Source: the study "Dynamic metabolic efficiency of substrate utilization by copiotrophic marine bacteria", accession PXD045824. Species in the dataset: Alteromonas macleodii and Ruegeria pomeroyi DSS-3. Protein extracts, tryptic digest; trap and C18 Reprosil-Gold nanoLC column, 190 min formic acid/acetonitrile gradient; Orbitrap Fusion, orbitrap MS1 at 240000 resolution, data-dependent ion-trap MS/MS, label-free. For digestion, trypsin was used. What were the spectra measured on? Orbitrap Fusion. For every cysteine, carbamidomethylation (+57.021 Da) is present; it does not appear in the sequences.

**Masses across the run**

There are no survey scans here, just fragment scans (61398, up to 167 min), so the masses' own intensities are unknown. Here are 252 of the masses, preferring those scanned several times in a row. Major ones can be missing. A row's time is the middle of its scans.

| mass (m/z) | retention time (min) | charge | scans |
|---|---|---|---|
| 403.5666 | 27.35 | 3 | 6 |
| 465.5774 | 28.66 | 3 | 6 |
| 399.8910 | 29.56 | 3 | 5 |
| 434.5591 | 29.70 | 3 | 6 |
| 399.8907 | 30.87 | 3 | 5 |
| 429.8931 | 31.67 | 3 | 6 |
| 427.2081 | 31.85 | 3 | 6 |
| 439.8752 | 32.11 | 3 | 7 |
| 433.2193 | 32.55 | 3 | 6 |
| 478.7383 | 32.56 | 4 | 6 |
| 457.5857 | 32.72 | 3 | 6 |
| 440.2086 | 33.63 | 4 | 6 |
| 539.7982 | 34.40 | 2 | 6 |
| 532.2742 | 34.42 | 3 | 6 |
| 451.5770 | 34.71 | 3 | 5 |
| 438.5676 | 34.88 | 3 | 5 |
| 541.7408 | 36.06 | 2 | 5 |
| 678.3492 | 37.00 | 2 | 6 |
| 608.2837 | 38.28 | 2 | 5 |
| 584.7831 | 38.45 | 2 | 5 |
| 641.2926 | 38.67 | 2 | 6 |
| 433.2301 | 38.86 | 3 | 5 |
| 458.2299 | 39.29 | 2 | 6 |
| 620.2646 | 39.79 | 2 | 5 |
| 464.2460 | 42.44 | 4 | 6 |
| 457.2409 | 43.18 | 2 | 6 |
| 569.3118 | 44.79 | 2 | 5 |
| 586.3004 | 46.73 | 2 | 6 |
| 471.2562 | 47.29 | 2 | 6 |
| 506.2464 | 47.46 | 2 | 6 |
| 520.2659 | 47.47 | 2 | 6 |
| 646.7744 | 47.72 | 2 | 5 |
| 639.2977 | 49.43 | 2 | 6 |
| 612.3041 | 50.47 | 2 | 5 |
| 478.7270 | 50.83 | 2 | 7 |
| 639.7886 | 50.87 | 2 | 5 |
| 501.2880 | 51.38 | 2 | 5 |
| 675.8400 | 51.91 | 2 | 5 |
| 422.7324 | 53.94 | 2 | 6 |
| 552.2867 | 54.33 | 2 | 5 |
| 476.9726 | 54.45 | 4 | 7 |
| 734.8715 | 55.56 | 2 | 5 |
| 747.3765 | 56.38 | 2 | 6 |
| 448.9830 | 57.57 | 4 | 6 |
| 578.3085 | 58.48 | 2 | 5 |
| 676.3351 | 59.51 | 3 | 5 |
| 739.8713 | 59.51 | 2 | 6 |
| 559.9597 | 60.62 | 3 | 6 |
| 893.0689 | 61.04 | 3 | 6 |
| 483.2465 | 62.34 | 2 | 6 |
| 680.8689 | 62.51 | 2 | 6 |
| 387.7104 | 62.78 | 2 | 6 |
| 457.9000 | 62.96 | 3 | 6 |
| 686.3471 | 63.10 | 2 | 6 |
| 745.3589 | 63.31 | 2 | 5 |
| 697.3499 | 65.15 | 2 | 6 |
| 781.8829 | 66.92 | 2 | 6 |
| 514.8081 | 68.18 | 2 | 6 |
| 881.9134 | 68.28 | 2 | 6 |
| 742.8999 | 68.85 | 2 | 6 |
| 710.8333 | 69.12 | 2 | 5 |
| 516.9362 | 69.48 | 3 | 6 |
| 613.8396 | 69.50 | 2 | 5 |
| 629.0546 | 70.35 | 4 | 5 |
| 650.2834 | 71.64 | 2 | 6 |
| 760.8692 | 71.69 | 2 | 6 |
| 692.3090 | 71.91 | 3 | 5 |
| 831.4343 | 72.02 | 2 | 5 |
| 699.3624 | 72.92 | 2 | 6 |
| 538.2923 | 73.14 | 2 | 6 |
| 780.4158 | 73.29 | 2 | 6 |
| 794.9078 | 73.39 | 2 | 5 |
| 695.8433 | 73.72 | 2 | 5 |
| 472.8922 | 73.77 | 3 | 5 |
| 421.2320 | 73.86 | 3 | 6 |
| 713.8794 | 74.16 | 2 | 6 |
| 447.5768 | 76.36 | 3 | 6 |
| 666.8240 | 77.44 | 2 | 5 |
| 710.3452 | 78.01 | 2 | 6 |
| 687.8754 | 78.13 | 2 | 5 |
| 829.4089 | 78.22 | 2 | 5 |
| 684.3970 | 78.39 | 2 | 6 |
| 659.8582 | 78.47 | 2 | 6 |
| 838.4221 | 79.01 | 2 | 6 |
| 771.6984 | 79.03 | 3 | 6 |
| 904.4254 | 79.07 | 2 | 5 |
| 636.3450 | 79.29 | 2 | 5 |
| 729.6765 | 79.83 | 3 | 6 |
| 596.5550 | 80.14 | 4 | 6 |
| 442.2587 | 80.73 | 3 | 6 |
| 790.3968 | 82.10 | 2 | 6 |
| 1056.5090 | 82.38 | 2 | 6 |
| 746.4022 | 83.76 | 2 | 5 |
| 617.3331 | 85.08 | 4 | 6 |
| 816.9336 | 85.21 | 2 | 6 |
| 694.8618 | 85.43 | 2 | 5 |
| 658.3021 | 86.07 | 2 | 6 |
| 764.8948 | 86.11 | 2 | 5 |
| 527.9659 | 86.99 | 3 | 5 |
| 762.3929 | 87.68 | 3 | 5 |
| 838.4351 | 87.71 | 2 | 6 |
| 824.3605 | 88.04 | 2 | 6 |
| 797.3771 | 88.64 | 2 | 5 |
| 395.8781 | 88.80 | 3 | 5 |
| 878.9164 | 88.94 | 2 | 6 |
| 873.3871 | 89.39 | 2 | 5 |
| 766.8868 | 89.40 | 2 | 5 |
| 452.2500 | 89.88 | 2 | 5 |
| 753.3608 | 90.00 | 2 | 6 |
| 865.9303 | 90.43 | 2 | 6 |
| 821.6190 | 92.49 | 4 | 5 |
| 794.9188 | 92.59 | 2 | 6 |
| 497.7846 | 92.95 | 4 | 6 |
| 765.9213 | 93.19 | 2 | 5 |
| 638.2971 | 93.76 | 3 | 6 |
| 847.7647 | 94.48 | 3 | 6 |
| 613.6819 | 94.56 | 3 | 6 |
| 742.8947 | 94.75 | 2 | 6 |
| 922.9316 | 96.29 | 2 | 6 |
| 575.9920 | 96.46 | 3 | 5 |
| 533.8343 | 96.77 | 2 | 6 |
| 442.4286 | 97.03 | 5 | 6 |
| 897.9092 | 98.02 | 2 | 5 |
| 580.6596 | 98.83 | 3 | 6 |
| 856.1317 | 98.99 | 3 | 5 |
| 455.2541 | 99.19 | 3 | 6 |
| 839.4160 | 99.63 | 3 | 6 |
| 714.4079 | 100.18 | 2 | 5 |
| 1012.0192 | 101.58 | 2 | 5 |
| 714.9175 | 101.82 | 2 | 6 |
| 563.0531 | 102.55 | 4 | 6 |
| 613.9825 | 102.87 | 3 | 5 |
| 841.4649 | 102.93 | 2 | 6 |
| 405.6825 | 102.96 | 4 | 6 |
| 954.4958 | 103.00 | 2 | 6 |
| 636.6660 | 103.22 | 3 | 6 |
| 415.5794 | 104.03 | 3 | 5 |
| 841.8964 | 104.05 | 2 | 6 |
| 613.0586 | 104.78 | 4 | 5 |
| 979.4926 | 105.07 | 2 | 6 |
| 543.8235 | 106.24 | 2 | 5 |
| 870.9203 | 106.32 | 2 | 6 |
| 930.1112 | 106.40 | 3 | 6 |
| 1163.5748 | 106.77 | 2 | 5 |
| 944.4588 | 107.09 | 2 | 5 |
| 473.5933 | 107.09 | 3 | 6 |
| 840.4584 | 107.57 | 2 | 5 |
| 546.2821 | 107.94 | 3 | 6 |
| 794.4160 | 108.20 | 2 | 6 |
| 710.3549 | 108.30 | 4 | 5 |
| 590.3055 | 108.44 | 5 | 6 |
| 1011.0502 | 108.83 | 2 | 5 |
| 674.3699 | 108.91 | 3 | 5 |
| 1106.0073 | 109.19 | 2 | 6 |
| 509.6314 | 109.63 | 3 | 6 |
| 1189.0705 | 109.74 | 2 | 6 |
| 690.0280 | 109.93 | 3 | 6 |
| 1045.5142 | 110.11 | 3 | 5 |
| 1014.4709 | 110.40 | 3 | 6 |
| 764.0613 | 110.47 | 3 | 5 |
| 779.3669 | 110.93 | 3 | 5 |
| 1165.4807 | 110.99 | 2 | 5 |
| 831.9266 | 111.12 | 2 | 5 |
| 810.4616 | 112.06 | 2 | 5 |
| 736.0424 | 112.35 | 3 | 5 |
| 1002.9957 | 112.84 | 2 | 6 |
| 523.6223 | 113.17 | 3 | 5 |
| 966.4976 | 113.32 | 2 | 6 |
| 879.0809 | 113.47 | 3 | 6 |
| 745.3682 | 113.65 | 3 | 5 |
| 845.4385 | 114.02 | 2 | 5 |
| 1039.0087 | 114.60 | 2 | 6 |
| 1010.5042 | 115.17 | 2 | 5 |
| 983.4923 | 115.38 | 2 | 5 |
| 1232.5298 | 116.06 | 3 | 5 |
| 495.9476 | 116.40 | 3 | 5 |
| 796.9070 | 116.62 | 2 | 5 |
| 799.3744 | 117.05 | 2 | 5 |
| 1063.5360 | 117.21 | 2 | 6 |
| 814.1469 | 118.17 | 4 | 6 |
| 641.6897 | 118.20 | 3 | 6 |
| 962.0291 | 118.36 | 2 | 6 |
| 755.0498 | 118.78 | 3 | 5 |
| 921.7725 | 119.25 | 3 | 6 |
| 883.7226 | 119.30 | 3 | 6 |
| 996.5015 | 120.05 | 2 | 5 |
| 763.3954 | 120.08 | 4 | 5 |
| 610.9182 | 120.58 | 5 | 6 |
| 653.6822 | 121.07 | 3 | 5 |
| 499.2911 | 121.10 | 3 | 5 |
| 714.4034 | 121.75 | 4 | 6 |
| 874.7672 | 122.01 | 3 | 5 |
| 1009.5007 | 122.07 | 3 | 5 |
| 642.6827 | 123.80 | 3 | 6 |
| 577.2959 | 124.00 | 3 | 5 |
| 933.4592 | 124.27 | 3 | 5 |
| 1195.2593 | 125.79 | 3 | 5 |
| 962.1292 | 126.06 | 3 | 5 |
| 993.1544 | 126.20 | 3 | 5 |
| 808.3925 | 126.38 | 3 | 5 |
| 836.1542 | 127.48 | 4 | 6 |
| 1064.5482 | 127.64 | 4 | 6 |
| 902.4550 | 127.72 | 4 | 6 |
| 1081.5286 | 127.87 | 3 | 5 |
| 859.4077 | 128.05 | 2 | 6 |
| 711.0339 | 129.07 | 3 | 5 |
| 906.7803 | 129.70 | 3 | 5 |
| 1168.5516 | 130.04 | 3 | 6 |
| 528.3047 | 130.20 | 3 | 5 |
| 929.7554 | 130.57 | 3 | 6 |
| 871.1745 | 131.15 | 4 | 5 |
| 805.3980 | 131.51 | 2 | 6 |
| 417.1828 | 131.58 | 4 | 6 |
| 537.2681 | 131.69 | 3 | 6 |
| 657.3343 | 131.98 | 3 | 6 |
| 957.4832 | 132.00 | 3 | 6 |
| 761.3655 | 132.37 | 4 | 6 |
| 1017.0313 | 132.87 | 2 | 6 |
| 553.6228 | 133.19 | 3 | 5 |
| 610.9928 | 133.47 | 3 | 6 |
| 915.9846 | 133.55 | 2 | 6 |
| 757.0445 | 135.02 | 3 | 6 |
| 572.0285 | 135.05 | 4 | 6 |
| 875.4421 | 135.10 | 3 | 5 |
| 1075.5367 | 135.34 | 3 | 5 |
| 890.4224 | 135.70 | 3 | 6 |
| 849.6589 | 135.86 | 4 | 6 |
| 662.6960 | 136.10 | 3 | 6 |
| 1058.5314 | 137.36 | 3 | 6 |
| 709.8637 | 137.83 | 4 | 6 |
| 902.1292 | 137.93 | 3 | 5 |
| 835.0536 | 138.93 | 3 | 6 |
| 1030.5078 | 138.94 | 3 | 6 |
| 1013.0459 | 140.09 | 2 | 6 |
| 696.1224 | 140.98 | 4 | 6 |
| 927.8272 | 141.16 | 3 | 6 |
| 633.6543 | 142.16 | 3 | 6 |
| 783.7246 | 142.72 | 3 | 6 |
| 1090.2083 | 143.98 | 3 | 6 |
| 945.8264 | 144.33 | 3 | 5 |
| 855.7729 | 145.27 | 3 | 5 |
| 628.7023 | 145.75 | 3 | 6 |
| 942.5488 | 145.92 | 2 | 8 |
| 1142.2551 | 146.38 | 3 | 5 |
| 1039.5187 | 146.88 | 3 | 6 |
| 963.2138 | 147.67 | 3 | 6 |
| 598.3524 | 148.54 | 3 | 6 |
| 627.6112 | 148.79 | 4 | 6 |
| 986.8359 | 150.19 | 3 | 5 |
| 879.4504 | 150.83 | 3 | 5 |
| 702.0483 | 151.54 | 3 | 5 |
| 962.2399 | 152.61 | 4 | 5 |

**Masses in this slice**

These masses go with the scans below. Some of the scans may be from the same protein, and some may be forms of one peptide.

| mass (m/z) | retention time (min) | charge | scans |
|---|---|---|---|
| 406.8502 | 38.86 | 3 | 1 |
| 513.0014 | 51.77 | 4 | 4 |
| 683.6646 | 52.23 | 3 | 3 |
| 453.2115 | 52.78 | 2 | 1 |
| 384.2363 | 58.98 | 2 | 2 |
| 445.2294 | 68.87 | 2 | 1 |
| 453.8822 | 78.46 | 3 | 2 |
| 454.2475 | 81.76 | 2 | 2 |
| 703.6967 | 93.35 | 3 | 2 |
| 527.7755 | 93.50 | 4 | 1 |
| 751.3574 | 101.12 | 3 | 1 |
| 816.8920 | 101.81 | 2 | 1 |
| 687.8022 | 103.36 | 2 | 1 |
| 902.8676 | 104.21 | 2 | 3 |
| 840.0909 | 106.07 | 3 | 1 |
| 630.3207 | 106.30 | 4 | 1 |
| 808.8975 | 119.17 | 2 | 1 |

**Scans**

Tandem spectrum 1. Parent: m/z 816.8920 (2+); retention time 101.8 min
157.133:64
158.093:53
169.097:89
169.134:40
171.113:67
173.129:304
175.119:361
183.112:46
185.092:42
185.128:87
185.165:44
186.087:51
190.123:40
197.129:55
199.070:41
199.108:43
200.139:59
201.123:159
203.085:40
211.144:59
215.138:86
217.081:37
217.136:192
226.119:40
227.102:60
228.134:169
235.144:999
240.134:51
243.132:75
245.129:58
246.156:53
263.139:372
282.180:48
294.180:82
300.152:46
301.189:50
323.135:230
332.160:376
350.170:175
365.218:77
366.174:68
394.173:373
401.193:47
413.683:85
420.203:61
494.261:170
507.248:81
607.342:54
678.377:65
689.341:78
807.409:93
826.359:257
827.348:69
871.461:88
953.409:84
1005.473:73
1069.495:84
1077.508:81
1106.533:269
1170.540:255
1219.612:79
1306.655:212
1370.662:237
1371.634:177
Fragment ions:
m/z 294.180: y2
m/z 365.218: y3
m/z 494.261: y4
m/z 607.342: y5
m/z 678.377: y6
m/z 807.409: y7
m/z 1069.495: y9
m/z 1170.540: y10
m/z 1370.662: y12
m/z 263.139: b2
m/z 350.170: b3
m/z 826.359: b7
m/z 1106.533: y10-CH4SO
m/z 1219.612: y11-CH4SO
m/z 1306.655: y12-CH4SO
m/z 245.129: b2-H2O
m/z 332.160: b3-H2O
m/z 235.144: a2
m/z 157.133: int AL-CO
m/z 173.129: int SI-CO
m/z 183.112: int SI-H2O
m/z 185.128: int AL
m/z 197.129: int IT-H2O
m/z 199.070: int TD-H2O
m/z 201.123: int SI
m/z 215.138: int IT
m/z 217.081: int TD
m/z 243.132: int LE
Putative IDs:
  YVSITDM(ox)EALEAFK | near certain, 99%
Source protein: Tryptophan synthase beta chain (trpB, Q5LV94)

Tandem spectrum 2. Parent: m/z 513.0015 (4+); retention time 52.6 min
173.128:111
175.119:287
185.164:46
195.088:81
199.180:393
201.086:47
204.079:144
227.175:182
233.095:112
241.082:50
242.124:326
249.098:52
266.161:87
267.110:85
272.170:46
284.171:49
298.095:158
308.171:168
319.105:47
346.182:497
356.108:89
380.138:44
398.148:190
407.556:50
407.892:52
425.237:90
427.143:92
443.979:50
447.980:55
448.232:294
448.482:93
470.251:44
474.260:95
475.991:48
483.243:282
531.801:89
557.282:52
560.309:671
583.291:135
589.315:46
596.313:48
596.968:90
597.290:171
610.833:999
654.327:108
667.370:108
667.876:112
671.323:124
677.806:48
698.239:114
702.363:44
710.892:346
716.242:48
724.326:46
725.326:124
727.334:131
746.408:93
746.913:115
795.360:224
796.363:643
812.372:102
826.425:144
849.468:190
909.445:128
Fragment ions:
m/z 175.119: y1
m/z 346.182: y3
m/z 483.243: y4
m/z 242.124: y4(2+)
m/z 849.468: y8
m/z 425.237: y8(2+)
m/z 531.801: y10(2+)
m/z 560.309: y11(2+)
m/z 610.833: y12(2+)
m/z 407.556: y12(3+)
m/z 667.370: y13(2+)
m/z 710.892: y14(2+)
m/z 474.260: y14(3+)
m/z 746.408: y15(2+)
m/z 826.425: y16(2+)
m/z 596.968: y17(3+)
m/z 447.980: y17(4+)
m/z 398.148: b3
m/z 716.242: b6
m/z 677.806: b13(2+)
m/z 727.334: b14(2+)
m/z 380.138: b3-H2O
m/z 698.239: b6-H2O
m/z 233.095: a2
m/z 195.088: int HG
m/z 249.098: int EH-H2O
m/z 267.110: int EH
m/z 298.095: int HC
m/z 319.105: int CAS
m/z 407.892: y12(3+) M+1
m/z 667.876: y13(2+) M+1
m/z 746.913: y15(2+) M+1
Putative IDs:
  MEHCASLTGGRPGVLHGNR | near certain, 99%
Source protein: Tryptophan synthase beta chain (trpB, Q5LV94)
Likely also present: LGHLANEENSWHK (3+, m/z 512.25): y2 284.171, b3 308.171, y3 470.251, y4 557.282, y5 671.323

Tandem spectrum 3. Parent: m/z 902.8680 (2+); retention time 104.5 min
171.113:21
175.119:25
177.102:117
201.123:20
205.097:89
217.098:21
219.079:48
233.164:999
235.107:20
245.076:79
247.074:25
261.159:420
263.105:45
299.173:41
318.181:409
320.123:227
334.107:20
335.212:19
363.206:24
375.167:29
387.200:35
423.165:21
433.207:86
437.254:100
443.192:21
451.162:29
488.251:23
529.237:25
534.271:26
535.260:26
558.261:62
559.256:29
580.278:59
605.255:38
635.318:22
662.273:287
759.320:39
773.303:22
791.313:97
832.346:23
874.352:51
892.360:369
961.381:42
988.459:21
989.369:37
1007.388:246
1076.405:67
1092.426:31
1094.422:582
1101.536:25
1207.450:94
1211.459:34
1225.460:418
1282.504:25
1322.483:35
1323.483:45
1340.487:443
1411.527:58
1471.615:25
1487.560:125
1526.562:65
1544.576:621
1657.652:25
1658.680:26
Fragment ions:
m/z 605.255: y5
m/z 662.273: y6
m/z 791.313: y7
m/z 892.360: y8
m/z 1007.388: y9
m/z 1094.422: y10
m/z 1225.460: y11
m/z 1340.487: y12
m/z 1487.560: y13
m/z 1544.576: y14
m/z 1657.652: y15
m/z 261.159: b2
m/z 318.181: b3
m/z 580.278: b5
m/z 1471.615: b13
m/z 245.076: y2-H2O
m/z 773.303: y7-H2O
m/z 874.352: y8-H2O
m/z 989.369: y9-H2O
m/z 1076.405: y10-H2O
m/z 1207.450: y11-H2O
m/z 1322.483: y12-H2O
m/z 1526.562: y14-H2O
m/z 233.164: a2
m/z 171.113: int LG
m/z 177.102: int GF-CO
m/z 205.097: int GF
m/z 219.079: int MS
m/z 247.074: int DM
m/z 320.123: int GFD
m/z 334.107: int DMS
m/z 433.207: int LGFD
m/z 451.162: int GFDM
m/z 1323.483: y12-H2O M+1
Putative IDs:
  FLGFDMSDTEGRDAED | near certain, 99%
Source protein: Tryptophan synthase beta chain (trpB, Q5LV94)

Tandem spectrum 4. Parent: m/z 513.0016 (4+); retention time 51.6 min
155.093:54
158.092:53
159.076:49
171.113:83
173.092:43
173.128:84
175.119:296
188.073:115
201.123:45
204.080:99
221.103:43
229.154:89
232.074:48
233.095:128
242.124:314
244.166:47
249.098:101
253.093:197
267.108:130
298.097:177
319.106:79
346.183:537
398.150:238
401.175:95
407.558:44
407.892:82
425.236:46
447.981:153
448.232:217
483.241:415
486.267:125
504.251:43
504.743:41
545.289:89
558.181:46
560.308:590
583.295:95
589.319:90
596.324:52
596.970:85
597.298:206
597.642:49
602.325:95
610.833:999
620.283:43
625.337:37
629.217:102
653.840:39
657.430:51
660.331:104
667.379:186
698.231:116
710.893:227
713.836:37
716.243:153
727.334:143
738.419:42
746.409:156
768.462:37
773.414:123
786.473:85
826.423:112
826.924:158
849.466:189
The same precursor as scan 2. Recurring here: scan 2's y12(2+), y12(3+), y13(2+), y14(2+), y15(2+), y16(2+), y17(3+) and y17(4+).
Fragment ions:
m/z 175.119: y1
m/z 346.183: y3
m/z 483.241: y4
m/z 242.124: y4(2+)
m/z 596.324: y5
m/z 849.466: y8
m/z 425.236: y8(2+)
m/z 560.308: y11(2+)
m/z 610.833: y12(2+)
m/z 407.558: y12(3+)
m/z 667.379: y13(2+)
m/z 710.893: y14(2+)
m/z 746.409: y15(2+)
m/z 826.423: y16(2+)
m/z 596.970: y17(3+)
m/z 447.981: y17(4+)
m/z 398.150: b3
m/z 558.181: b4
m/z 629.217: b5
m/z 716.243: b6
m/z 727.334: b14(2+)
m/z 158.092: y1-NH3
m/z 602.325: y12-NH3(2+)
m/z 698.231: b6-H2O
m/z 233.095: a2
m/z 159.076: int AS
m/z 173.128: int SL-CO
m/z 201.123: int SL
m/z 204.080: int CA-CO
m/z 232.074: int CA
m/z 249.098: int EH-H2O
m/z 267.108: int EH
m/z 298.097: int HC
m/z 319.106: int CAS
m/z 448.232: y17(4+) M+1
m/z 826.924: y16(2+) M+1
Putative IDs:
  MEHCASLTGGRPGVLHGNR | near certain, 99%
Source protein: Tryptophan synthase beta chain (trpB, Q5LV94)

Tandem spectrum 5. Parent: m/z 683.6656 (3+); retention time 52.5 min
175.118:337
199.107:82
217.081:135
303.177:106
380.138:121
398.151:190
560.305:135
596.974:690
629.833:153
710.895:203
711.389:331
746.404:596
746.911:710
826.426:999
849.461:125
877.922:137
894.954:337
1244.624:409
The same neutral mass as scan 2, at another charge and at about the same time. Shared peaks include that scan's b3, y1, y8, y11(2+), y14(2+), y15(2+), y16(2+) and y17(3+).
Fragment ions:
m/z 175.118: y1
m/z 849.461: y8
m/z 560.305: y11(2+)
m/z 710.895: y14(2+)
m/z 746.404: y15(2+)
m/z 826.426: y16(2+)
m/z 894.954: y17(2+)
m/z 596.974: y17(3+)
m/z 398.151: b3
m/z 380.138: b3-H2O
m/z 746.911: y15(2+) M+1
Putative IDs:
  MEHCASLTGGRPGVLHGNR | very likely, 90%
Source protein: Tryptophan synthase beta chain (trpB, Q5LV94)

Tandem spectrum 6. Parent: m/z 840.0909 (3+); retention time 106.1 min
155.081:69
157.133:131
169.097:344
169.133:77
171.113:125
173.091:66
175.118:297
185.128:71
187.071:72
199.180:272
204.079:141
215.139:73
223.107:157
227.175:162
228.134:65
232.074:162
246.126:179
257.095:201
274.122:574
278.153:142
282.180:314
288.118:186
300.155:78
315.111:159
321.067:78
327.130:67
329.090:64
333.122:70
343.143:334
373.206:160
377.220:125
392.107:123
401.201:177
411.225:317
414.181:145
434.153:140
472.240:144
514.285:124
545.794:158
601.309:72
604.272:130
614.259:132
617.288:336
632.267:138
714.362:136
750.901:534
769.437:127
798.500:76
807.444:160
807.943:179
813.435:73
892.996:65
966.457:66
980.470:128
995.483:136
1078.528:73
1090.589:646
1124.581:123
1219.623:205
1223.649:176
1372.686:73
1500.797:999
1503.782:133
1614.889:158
Fragment ions:
m/z 278.153: y2
m/z 377.220: y3
m/z 514.285: y4
m/z 769.437: y7
m/z 1090.589: y10
m/z 545.794: y10(2+)
m/z 1219.623: y11
m/z 1500.797: y14
m/z 750.901: y14(2+)
m/z 807.444: y15(2+)
m/z 274.122: b2
m/z 434.153: b3
m/z 601.309: y11-H2O(2+)
m/z 246.126: a2
m/z 282.180: int IPA
m/z 288.118: int TEG
m/z 300.155: int EGI
m/z 315.111: int CAT-H2O
m/z 333.122: int CAT
m/z 392.107: int CCA
m/z 401.201: int TEGI
m/z 411.225: int PALE
m/z 807.943: y15(2+) M+1
Putative IDs:
  LCCATEGIIPALEPSHALAHVMK | very likely, 90%
Source protein: Tryptophan synthase beta chain (trpB, Q5LV94)

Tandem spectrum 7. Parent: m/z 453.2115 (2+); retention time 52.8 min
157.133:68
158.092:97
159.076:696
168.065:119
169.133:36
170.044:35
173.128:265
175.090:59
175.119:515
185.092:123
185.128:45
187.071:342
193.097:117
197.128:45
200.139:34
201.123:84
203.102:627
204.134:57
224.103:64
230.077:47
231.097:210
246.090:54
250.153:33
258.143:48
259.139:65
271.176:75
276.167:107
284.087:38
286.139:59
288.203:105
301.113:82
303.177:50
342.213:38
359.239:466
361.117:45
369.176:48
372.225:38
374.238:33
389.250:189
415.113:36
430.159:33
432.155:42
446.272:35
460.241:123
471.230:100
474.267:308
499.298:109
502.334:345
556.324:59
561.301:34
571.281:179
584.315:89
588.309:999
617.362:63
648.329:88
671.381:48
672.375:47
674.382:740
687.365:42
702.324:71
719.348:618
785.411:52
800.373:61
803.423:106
Fragment ions:
m/z 175.119: y1
m/z 288.203: y2
m/z 359.239: y3
m/z 474.267: y4
m/z 588.309: y5
m/z 719.348: y6
m/z 187.071: b2
m/z 432.155: b4
m/z 158.092: y1-NH3
m/z 271.176: y2-NH3
m/z 342.213: y3-NH3
m/z 571.281: y5-NH3
m/z 702.324: y6-NH3
m/z 159.076: a2
m/z 157.133: int AL-CO
m/z 185.128: int AL
m/z 230.077: int ND
m/z 246.090: int MN
m/z 301.113: int NDA
m/z 361.117: int MND
Putative IDs:
  DAMNDALR | near certain, 99%
Source protein: Tryptophan synthase beta chain (trpB, Q5LV94)
Likely also present: TEGDILTR (2+, m/z 452.74): b2 231.097, y2 276.167, y3 389.250, y4 502.334, y5 617.362, y6 674.382, y7 803.423

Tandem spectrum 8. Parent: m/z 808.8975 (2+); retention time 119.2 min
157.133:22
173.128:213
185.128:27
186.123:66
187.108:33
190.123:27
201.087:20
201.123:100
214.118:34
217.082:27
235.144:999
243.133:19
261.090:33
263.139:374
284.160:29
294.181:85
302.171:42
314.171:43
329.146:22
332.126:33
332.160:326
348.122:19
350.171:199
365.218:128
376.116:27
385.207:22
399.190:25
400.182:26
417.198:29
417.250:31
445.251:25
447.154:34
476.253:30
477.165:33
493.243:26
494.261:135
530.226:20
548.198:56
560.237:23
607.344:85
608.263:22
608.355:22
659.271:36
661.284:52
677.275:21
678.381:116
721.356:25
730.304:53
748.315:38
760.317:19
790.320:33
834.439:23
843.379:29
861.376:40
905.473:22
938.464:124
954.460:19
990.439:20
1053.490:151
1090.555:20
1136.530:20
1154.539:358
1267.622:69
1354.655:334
Against scan 1, this peptide measures about 15.99 Da lighter. Recurring here: that scan's b2, b3, y2, y3, y4, y5 and y6. Shifted by that mass: scan 1's y9 to 1053.490, y10 to 1154.539, y12 to 1354.655.
Fragment ions:
m/z 294.181: y2
m/z 365.218: y3
m/z 494.261: y4
m/z 607.344: y5
m/z 678.381: y6
m/z 938.464: y8
m/z 1053.490: y9
m/z 1154.539: y10
m/z 1267.622: y11
m/z 1354.655: y12
m/z 263.139: b2
m/z 350.171: b3
m/z 476.253: y4-H2O
m/z 1136.530: y10-H2O
m/z 332.160: b3-H2O
m/z 235.144: a2
m/z 157.133: int AL-CO
m/z 173.128: int SI-CO
m/z 185.128: int AL
m/z 187.108: int VS
m/z 201.087: int EA
m/z 201.123: int SI
m/z 217.082: int TD
m/z 243.133: int LE
m/z 261.090: int ME
m/z 284.160: int SIT-H2O
m/z 302.171: int SIT
m/z 314.171: int EAL
m/z 332.126: int MEA
m/z 348.122: int TDM
m/z 376.116: int DME
m/z 385.207: int ALEA
m/z 417.198: int SITD
m/z 447.154: int DMEA
m/z 477.165: int TDME
Putative IDs:
  YVSITDMEALEAFK | near certain, 99%
Source protein: Tryptophan synthase beta chain (trpB, Q5LV94)
Likely also present: NVDAVDAFQTSDAGQALLDSMQK (3+, m/z 808.71): b2 214.118, b3 329.146, b4 400.182, y4 493.243, y6 721.356, y7 834.439, y8 905.473, y10 1090.555

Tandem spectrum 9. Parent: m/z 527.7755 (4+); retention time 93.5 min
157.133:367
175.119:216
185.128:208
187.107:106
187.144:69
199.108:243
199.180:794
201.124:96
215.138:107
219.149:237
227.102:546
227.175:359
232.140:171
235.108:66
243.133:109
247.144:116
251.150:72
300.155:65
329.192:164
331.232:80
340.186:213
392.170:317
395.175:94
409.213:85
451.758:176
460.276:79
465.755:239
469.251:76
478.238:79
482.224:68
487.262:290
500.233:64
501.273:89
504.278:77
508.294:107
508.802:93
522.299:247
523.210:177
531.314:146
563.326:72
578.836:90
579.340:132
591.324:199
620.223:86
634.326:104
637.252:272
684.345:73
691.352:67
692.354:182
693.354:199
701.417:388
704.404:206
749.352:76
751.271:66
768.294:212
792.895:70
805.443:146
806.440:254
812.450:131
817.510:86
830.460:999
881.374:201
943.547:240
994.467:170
Fragment ions:
m/z 175.119: y1
m/z 232.140: y2
m/z 392.170: y3
m/z 523.210: y4
m/z 637.252: y5
m/z 768.294: y6
m/z 881.374: y7
m/z 994.467: y8
m/z 792.895: y13(2+)
m/z 185.128: b2
m/z 501.273: b9(2+)
m/z 620.223: y5-NH3
m/z 751.271: y6-NH3
m/z 157.133: a2
m/z 340.186: int PEL
m/z 478.238: int PKDH
m/z 591.324: int PKDHI
m/z 704.404: int PKDHII
Putative IDs:
  LAPELPKDHIIIMNMCGR | near certain, 99%
Source protein: Tryptophan synthase beta chain (trpB, Q5LV94)
Likely also present: WAHLPVEDFGTPGR (3+, m/z 527.93): y3 329.192, y5 487.262, y6 634.326, y7 749.352

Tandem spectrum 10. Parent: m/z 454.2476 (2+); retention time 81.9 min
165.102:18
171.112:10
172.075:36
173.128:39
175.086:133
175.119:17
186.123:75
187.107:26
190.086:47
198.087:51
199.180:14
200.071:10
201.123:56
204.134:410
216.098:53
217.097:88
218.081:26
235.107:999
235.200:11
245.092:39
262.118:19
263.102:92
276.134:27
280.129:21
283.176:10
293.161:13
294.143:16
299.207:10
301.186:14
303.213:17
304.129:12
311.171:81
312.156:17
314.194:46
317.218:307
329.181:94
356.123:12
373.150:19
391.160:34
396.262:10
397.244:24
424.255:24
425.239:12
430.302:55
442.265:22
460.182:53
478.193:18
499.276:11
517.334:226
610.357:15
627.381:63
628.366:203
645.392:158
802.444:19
Fragment ions:
m/z 204.134: y2
m/z 317.218: y3
m/z 430.302: y4
m/z 517.334: y5
m/z 645.392: y6
m/z 263.102: b2
m/z 391.160: b3
m/z 478.193: b4
m/z 186.123: y2-H2O
m/z 187.107: y2-NH3
m/z 299.207: y3-H2O
m/z 627.381: y6-H2O
m/z 628.366: y6-NH3
m/z 314.194: y6-H2O(2+)
m/z 245.092: b2-H2O
m/z 373.150: b3-H2O
m/z 460.182: b4-H2O
m/z 235.107: a2
m/z 171.112: int IG
m/z 173.128: int SI-CO
m/z 198.087: int QS-H2O
m/z 201.123: int SI
m/z 216.098: int QS
m/z 276.134: int FQ
m/z 311.171: int QSI-H2O
m/z 329.181: int QSI
m/z 442.265: int QSII
Putative IDs:
  DFQSIIGK | near certain, 99%
Source protein: Tryptophan synthase beta chain (trpB, Q5LV94)

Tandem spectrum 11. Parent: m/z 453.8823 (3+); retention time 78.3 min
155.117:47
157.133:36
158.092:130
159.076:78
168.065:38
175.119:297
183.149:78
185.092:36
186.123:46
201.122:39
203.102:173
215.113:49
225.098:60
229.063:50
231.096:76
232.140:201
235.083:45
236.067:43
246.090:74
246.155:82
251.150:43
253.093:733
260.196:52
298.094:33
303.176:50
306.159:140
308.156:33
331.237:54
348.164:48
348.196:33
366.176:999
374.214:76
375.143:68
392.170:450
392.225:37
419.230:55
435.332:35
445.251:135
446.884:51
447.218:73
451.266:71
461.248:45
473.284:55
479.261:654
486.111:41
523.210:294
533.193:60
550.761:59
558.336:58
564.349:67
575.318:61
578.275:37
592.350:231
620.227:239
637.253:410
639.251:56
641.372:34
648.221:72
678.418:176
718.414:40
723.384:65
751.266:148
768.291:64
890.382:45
Relative to scan 9, the neutral mass is about 748.45 Da lighter. Recurring here: scan 9's y1, y2, y3, y4, y5 and y6.
Fragment ions:
m/z 175.119: y1
m/z 232.140: y2
m/z 392.170: y3
m/z 523.210: y4
m/z 637.253: y5
m/z 768.291: y6
m/z 253.093: b2
m/z 366.176: b3
m/z 479.261: b4
m/z 592.350: b5
m/z 723.384: b6
m/z 158.092: y1-NH3
m/z 215.113: y2-NH3
m/z 375.143: y3-NH3
m/z 620.227: y5-NH3
m/z 751.266: y6-NH3
m/z 235.083: b2-H2O
m/z 348.164: b3-H2O
m/z 461.248: b4-H2O
m/z 225.098: a2
m/z 451.266: a4
m/z 564.349: a5
m/z 246.090: int MN
m/z 251.150: int HI
Putative IDs:
  DHIIIMNMCGR | near certain, 99%
Source protein: Tryptophan synthase beta chain (trpB, Q5LV94)

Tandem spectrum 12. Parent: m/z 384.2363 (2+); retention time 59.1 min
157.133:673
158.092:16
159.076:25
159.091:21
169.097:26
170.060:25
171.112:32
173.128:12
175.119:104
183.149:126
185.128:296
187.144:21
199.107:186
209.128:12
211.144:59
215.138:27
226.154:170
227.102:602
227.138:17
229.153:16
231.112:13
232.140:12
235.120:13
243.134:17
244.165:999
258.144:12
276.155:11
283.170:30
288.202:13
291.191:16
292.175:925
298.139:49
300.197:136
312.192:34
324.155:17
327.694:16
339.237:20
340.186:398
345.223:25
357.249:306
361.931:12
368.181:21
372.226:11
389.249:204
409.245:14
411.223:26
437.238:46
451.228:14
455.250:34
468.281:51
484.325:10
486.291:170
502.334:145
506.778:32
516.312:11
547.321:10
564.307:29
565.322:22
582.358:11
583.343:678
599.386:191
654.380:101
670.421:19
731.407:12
Fragment ions:
m/z 244.165: y2
m/z 357.249: y3
m/z 486.291: y4
m/z 583.343: y5
m/z 292.175: y5(2+)
m/z 654.380: y6
m/z 327.694: y6(2+)
m/z 185.128: b2
m/z 411.223: b4
m/z 226.154: y2-H2O
m/z 227.138: y2-NH3
m/z 339.237: y3-H2O
m/z 468.281: y4-H2O
m/z 283.170: y5-H2O(2+)
m/z 157.133: a2
m/z 169.097: int AP
m/z 183.149: int LP-CO
m/z 199.107: int PE-CO
m/z 211.144: int LP
m/z 215.138: int EL-CO
m/z 227.102: int PE
m/z 243.134: int EL
m/z 298.139: int APE
m/z 340.186: int PEL
m/z 437.238: int PELP
Putative IDs:
  LAPELPK | near certain, 99%
Source protein: Tryptophan synthase beta chain (trpB, Q5LV94)

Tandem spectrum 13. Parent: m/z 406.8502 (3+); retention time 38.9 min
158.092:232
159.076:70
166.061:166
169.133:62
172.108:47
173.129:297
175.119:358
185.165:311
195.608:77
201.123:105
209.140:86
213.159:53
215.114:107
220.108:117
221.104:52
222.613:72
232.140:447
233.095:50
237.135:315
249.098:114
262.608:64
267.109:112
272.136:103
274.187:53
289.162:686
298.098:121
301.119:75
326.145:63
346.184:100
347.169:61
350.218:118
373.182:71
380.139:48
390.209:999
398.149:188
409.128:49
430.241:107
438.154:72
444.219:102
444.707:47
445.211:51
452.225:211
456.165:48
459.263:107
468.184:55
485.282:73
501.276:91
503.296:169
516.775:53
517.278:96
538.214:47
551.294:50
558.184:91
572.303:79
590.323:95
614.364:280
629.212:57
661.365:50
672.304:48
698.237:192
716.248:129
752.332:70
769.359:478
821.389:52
Against scan 2, this peptide measures about 830.45 Da lighter. The peaks in common include that scan's b3, b6 and y1. Shifted by that mass, divided by the ion's charge: that scan's y12(2+) to 195.608 (y4(2+) here).
Fragment ions:
m/z 175.119: y1
m/z 232.140: y2
m/z 289.162: y3
m/z 390.209: y4
m/z 195.608: y4(2+)
m/z 503.296: y5
m/z 590.323: y6
m/z 661.365: y7
m/z 821.389: y8
m/z 398.149: b3
m/z 558.184: b4
m/z 629.212: b5
m/z 716.248: b6
m/z 158.092: y1-NH3
m/z 215.114: y2-NH3
m/z 272.136: y3-NH3
m/z 373.182: y4-NH3
m/z 485.282: y5-H2O
m/z 380.139: b3-H2O
m/z 698.237: b6-H2O
m/z 233.095: a2
m/z 159.076: int AS
m/z 173.129: int SL-CO
m/z 201.123: int SL
m/z 249.098: int EH-H2O
m/z 267.109: int EH
m/z 298.098: int HC
m/z 456.165: int HCAS
Putative IDs:
  MEHCASLTGGR | near certain, 99%
Source protein: Tryptophan synthase beta chain (trpB, Q5LV94)

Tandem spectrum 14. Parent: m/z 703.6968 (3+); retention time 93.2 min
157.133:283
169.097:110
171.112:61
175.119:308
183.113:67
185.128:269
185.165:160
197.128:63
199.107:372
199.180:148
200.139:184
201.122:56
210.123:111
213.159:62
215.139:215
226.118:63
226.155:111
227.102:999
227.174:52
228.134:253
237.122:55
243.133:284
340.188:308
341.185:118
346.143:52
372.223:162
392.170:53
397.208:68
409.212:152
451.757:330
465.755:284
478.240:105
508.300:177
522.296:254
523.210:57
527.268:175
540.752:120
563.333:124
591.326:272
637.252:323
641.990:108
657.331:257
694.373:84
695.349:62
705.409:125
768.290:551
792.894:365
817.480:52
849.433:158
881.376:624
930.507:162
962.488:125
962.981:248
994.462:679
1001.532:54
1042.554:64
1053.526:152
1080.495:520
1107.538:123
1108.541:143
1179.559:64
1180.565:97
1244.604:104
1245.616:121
Fragment ions:
m/z 175.119: y1
m/z 392.170: y3
m/z 523.210: y4
m/z 637.252: y5
m/z 768.290: y6
m/z 881.376: y7
m/z 994.462: y8
m/z 1107.538: y9
m/z 1244.604: y10
m/z 792.894: y13(2+)
m/z 849.433: y14(2+)
m/z 962.488: y16(2+)
m/z 641.990: y16(3+)
m/z 185.128: b2
m/z 1001.532: b9
m/z 157.133: a2
m/z 340.188: int PEL
m/z 478.240: int PKDH
m/z 591.326: int PKDHI
m/z 1108.541: y9 M+1
m/z 1245.616: y10 M+1
Putative IDs:
  LAPELPKDHIIIMNMCGR picked at isotope +1 | near certain, 99%
Source protein: Tryptophan synthase beta chain (trpB, Q5LV94)

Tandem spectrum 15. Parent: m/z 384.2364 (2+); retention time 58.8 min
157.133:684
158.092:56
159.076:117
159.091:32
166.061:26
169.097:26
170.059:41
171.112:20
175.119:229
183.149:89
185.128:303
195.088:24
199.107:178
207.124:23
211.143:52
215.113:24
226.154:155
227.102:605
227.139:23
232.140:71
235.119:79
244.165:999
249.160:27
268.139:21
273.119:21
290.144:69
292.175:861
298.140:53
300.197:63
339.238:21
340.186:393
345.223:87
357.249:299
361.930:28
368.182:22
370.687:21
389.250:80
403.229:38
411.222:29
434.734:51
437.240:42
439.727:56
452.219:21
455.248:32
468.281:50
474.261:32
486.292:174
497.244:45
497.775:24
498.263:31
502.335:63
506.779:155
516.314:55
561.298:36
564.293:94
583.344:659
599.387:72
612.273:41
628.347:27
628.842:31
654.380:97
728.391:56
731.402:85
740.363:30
Same precursor as scan 12 and at about the same time. The peaks in common include that scan's b2, b4, y2, y3, y4, y5, y5(2+) and y6.
Fragment ions:
m/z 244.165: y2
m/z 357.249: y3
m/z 486.292: y4
m/z 583.344: y5
m/z 292.175: y5(2+)
m/z 654.380: y6
m/z 185.128: b2
m/z 411.222: b4
m/z 226.154: y2-H2O
m/z 227.139: y2-NH3
m/z 339.238: y3-H2O
m/z 468.281: y4-H2O
m/z 157.133: a2
m/z 169.097: int AP
m/z 183.149: int LP-CO
m/z 199.107: int PE-CO
m/z 211.143: int LP
m/z 227.102: int PE
m/z 298.140: int APE
m/z 340.186: int PEL
m/z 437.240: int PELP
Putative IDs:
  LAPELPK | near certain, 99%
Source protein: Tryptophan synthase beta chain (trpB, Q5LV94)

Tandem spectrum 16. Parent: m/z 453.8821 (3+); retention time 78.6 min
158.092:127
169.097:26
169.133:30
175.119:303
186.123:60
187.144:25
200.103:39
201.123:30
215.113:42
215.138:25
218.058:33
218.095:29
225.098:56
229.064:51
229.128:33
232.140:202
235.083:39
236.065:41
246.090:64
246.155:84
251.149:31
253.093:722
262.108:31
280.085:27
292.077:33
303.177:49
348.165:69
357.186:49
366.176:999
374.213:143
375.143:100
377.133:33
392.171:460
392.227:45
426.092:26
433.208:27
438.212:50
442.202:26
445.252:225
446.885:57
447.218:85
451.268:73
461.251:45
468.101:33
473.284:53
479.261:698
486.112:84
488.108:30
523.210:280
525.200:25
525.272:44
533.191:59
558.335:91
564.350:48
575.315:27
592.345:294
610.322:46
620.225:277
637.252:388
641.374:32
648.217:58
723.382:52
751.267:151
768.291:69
Same precursor as scan 11 and at about the same time. Recurring here: scan 11's b5, b6, y1, y2, y3, y4, y5 and y6.
Fragment ions:
m/z 175.119: y1
m/z 232.140: y2
m/z 392.171: y3
m/z 523.210: y4
m/z 262.108: y4(2+)
m/z 637.252: y5
m/z 768.291: y6
m/z 253.093: b2
m/z 366.176: b3
m/z 479.261: b4
m/z 592.345: b5
m/z 723.382: b6
m/z 158.092: y1-NH3
m/z 215.113: y2-NH3
m/z 375.143: y3-NH3
m/z 620.225: y5-NH3
m/z 751.267: y6-NH3
m/z 235.083: b2-H2O
m/z 348.165: b3-H2O
m/z 461.251: b4-H2O
m/z 225.098: a2
m/z 451.268: a4
m/z 564.350: a5
m/z 218.058: int CG
m/z 218.095: int MN-CO
m/z 246.090: int MN
m/z 251.149: int HI
m/z 292.077: int MC
m/z 377.133: int MNM
Putative IDs:
  DHIIIMNMCGR | near certain, 99%
Source protein: Tryptophan synthase beta chain (trpB, Q5LV94)

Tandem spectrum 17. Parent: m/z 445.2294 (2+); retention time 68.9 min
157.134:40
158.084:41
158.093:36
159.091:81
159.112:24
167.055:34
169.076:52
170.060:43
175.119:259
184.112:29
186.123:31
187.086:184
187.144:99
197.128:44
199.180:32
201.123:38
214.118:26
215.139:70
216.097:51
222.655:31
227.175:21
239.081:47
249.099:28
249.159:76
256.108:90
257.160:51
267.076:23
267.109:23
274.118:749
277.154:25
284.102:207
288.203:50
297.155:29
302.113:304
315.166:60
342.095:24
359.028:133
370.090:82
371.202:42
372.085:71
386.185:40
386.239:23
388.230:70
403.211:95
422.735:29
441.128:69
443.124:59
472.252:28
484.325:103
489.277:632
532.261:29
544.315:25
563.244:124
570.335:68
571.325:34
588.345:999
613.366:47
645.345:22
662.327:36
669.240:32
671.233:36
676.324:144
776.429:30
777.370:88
Fragment ions:
m/z 175.119: y1
m/z 388.230: y3
m/z 489.277: y4
m/z 588.345: y5
m/z 302.113: b2
m/z 158.093: y1-NH3
m/z 257.160: y2-NH3
m/z 371.202: y3-NH3
m/z 472.252: y4-NH3
m/z 570.335: y5-H2O
m/z 571.325: y5-NH3
m/z 284.102: b2-H2O
m/z 274.118: a2
m/z 186.123: int NV-CO
m/z 201.123: int VT
m/z 214.118: int NV
m/z 216.097: int TN
m/z 297.155: int VTN-H2O
m/z 315.166: int VTN
m/z 159.091: imm W
Putative IDs:
  DWVTNVR | near certain, 99%
Source protein: Tryptophan synthase beta chain (trpB, Q5LV94)

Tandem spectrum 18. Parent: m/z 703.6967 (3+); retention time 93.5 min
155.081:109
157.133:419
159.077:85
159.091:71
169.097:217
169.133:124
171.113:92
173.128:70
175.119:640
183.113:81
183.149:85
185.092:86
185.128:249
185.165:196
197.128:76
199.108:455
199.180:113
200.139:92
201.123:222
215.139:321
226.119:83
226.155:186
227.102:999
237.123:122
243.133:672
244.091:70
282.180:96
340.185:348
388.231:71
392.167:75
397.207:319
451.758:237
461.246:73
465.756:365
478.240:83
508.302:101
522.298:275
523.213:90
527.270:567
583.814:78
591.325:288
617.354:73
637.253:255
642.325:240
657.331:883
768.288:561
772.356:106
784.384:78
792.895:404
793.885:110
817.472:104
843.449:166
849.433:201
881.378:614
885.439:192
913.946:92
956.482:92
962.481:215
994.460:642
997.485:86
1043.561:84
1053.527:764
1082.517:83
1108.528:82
Fragment ions:
m/z 175.119: y1
m/z 392.167: y3
m/z 523.213: y4
m/z 637.253: y5
m/z 768.288: y6
m/z 881.378: y7
m/z 994.460: y8
m/z 792.895: y13(2+)
m/z 849.433: y14(2+)
m/z 913.946: y15(2+)
m/z 962.481: y16(2+)
m/z 185.128: b2
m/z 282.180: b3
m/z 784.384: y13-NH3(2+)
m/z 157.133: a2
m/z 340.185: int PEL
m/z 478.240: int PKDH
m/z 591.325: int PKDHI
Putative IDs:
  LAPELPKDHIIIMNMCGR picked at isotope +1 | near certain, 99%
Source protein: Tryptophan synthase beta chain (trpB, Q5LV94)

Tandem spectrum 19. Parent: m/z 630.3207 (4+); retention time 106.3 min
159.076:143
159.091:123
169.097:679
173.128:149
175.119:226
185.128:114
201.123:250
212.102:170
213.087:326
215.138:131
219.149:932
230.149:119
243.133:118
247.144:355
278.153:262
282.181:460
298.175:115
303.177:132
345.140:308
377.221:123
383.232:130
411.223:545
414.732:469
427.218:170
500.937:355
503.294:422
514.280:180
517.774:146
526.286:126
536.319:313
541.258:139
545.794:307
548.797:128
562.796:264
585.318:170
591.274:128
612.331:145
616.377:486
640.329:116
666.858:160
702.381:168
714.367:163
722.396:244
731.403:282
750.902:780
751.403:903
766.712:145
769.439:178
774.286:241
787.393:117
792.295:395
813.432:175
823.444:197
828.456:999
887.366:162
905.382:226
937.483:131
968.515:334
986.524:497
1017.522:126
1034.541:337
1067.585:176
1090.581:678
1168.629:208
The same neutral mass as scan 6, at another charge and at about the same time. The peaks in common include scan 6's y2, y3, y4, y7, y10, y10(2+) and y14(2+).
Fragment ions:
m/z 278.153: y2
m/z 377.221: y3
m/z 514.280: y4
m/z 585.318: y5
m/z 769.439: y7
m/z 1090.581: y10
m/z 545.794: y10(2+)
m/z 666.858: y12(2+)
m/z 702.381: y13(2+)
m/z 750.902: y14(2+)
m/z 500.937: y14(3+)
m/z 792.295: b7
m/z 905.382: b8
m/z 1034.541: y20-NH3(2+)
m/z 774.286: b7-H2O
m/z 887.366: b8-H2O
m/z 282.181: int IPA
m/z 411.223: int PALE
m/z 427.218: int LEPS
m/z 751.403: y14(2+) M+1
Putative IDs:
  LCCATEGIIPALEPSHALAHVMK | near certain, 99%
Source protein: Tryptophan synthase beta chain (trpB, Q5LV94)
Likely also present: FVSAADITVGTPDISLAGR (3+, m/z 630.67): y1 175.119, b2 247.144, y3 303.177, y5 503.294, b6 591.274, y6 616.377, y7 731.403, y8 828.456, y10 986.524

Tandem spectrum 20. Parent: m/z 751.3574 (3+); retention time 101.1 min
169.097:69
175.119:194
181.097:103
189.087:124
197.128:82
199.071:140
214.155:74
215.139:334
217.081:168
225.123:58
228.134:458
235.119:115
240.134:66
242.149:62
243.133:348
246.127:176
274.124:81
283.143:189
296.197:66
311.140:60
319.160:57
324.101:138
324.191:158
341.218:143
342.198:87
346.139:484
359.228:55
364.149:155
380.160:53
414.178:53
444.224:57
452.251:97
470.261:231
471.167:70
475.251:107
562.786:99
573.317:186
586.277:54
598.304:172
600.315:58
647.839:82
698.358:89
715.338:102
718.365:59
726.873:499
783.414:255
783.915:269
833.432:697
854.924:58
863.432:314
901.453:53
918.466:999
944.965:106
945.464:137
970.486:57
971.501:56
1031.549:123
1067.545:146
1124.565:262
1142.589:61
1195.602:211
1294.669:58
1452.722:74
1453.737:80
Fragment ions:
m/z 175.119: y1
m/z 573.317: y5
m/z 833.432: y7
m/z 970.486: y8
m/z 1067.545: y9
m/z 1124.565: y10
m/z 562.786: y10(2+)
m/z 1195.602: y11
m/z 598.304: y11(2+)
m/z 1294.669: y12
m/z 647.839: y12(2+)
m/z 698.358: y13(2+)
m/z 726.873: y14(2+)
m/z 783.414: y15(2+)
m/z 863.432: y16(2+)
m/z 944.965: y17(2+)
m/z 217.081: b2
m/z 364.149: b3
m/z 718.365: y14-NH3(2+)
m/z 854.924: y16-NH3(2+)
m/z 199.071: b2-H2O
m/z 346.139: b3-H2O
m/z 189.087: a2
m/z 169.097: int PA
m/z 228.134: int VAG
m/z 235.119: int PH
m/z 246.127: int CI-CO
m/z 274.124: int CI
m/z 283.143: int FY-CO
m/z 311.140: int FY
m/z 324.101: int YC
m/z 471.167: int FYC
m/z 783.915: y15(2+) M+1
m/z 945.464: y17(2+) M+1
Putative IDs:
  DTFYCIGTVAGPHPYPAMVR | near certain, 99%
Source protein: Tryptophan synthase beta chain (trpB, Q5LV94)
Likely also present: EIVQIPAFQGVDGK (2+, m/z 750.91): b2 243.133, y3 319.160, b4 470.261, y5 475.251, y9 918.466, y10 1031.549

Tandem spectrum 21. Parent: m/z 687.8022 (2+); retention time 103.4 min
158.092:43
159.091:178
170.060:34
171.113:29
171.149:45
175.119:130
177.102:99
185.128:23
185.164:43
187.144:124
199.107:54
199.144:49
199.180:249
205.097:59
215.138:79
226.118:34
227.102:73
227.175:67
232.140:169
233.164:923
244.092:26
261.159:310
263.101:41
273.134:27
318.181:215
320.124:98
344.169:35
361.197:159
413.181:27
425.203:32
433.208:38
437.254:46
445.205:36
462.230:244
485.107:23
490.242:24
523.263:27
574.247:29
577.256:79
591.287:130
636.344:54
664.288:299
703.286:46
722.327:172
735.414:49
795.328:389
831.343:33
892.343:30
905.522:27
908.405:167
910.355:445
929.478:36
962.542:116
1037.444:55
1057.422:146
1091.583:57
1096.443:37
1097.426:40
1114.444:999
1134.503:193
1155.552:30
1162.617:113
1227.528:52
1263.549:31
Relative to scan 3, this peptide measures about 430.13 Da lighter. The peaks in common include that scan's b2 and b3. Shifted by that mass: that scan's y5 to 175.119 (y1 here), y6 to 232.140 (y2 here), y8 to 462.230 (y4 here), y9 to 577.256 (y5 here), y10 to 664.288 (y6 here).
Fragment ions:
m/z 175.119: y1
m/z 232.140: y2
m/z 462.230: y4
m/z 577.256: y5
m/z 664.288: y6
m/z 795.328: y7
m/z 910.355: y8
m/z 1057.422: y9
m/z 1114.444: y10
m/z 1227.528: y11
m/z 261.159: b2
m/z 318.181: b3
m/z 158.092: y1-NH3
m/z 445.205: y4-NH3
m/z 892.343: y8-H2O
m/z 1096.443: y10-H2O
m/z 1097.426: y10-NH3
m/z 233.164: a2
m/z 171.113: int LG
m/z 177.102: int GF-CO
m/z 205.097: int GF
m/z 263.101: int FD
m/z 320.124: int GFD
m/z 433.208: int LGFD
Putative IDs:
  FLGFDMSDTEGR | near certain, 99%
Source protein: Tryptophan synthase beta chain (trpB, Q5LV94)
Likely also present: LISDKNEEPEWMTEWR (3+, m/z 688.32): b2 227.175, y2 361.197, y3 490.242, y4 591.287, y5 722.327, y6 908.405, y7 1037.444, y8 1134.503, b10 1155.552, y9 1263.549

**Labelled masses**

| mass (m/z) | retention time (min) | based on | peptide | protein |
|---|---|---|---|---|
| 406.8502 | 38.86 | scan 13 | MEHCASLTGGR | trpB |
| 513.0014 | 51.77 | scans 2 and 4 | MEHCASLTGGRPGVLHGNR | trpB |
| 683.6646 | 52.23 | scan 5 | MEHCASLTGGRPGVLHGNR | trpB |
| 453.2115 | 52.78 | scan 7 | DAMNDALR | trpB |
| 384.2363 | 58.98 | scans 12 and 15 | LAPELPK | trpB |
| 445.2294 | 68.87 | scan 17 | DWVTNVR | trpB |
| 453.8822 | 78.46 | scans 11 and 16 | DHIIIMNMCGR | trpB |
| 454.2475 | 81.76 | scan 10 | DFQSIIGK | trpB |
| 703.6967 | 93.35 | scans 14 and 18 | LAPELPKDHIIIMNMCGR picked at isotope +1 | trpB |
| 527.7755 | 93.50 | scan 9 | LAPELPKDHIIIMNMCGR | trpB |
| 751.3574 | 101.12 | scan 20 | DTFYCIGTVAGPHPYPAMVR | trpB |
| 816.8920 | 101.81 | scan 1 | YVSITDM(ox)EALEAFK | trpB |
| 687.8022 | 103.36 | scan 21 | FLGFDMSDTEGR | trpB |
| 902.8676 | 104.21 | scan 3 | FLGFDMSDTEGRDAED | trpB |
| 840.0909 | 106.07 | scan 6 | LCCATEGIIPALEPSHALAHVMK | trpB |
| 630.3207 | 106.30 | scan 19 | LCCATEGIIPALEPSHALAHVMK | trpB |
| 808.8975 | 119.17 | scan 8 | YVSITDMEALEAFK | trpB |

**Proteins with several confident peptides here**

- Scans 1, 2, 3, 4, 5, 6, 7, 8, 9, 10, 11, 12, 13, 14, 15, 16, 17, 18, 19, 20 and 21: 13 peptides of Tryptophan synthase beta chain (trpB, Q5LV94). These scans cover residues 179-221, 277-295, 336-390 and 401-416 of its 416 residues.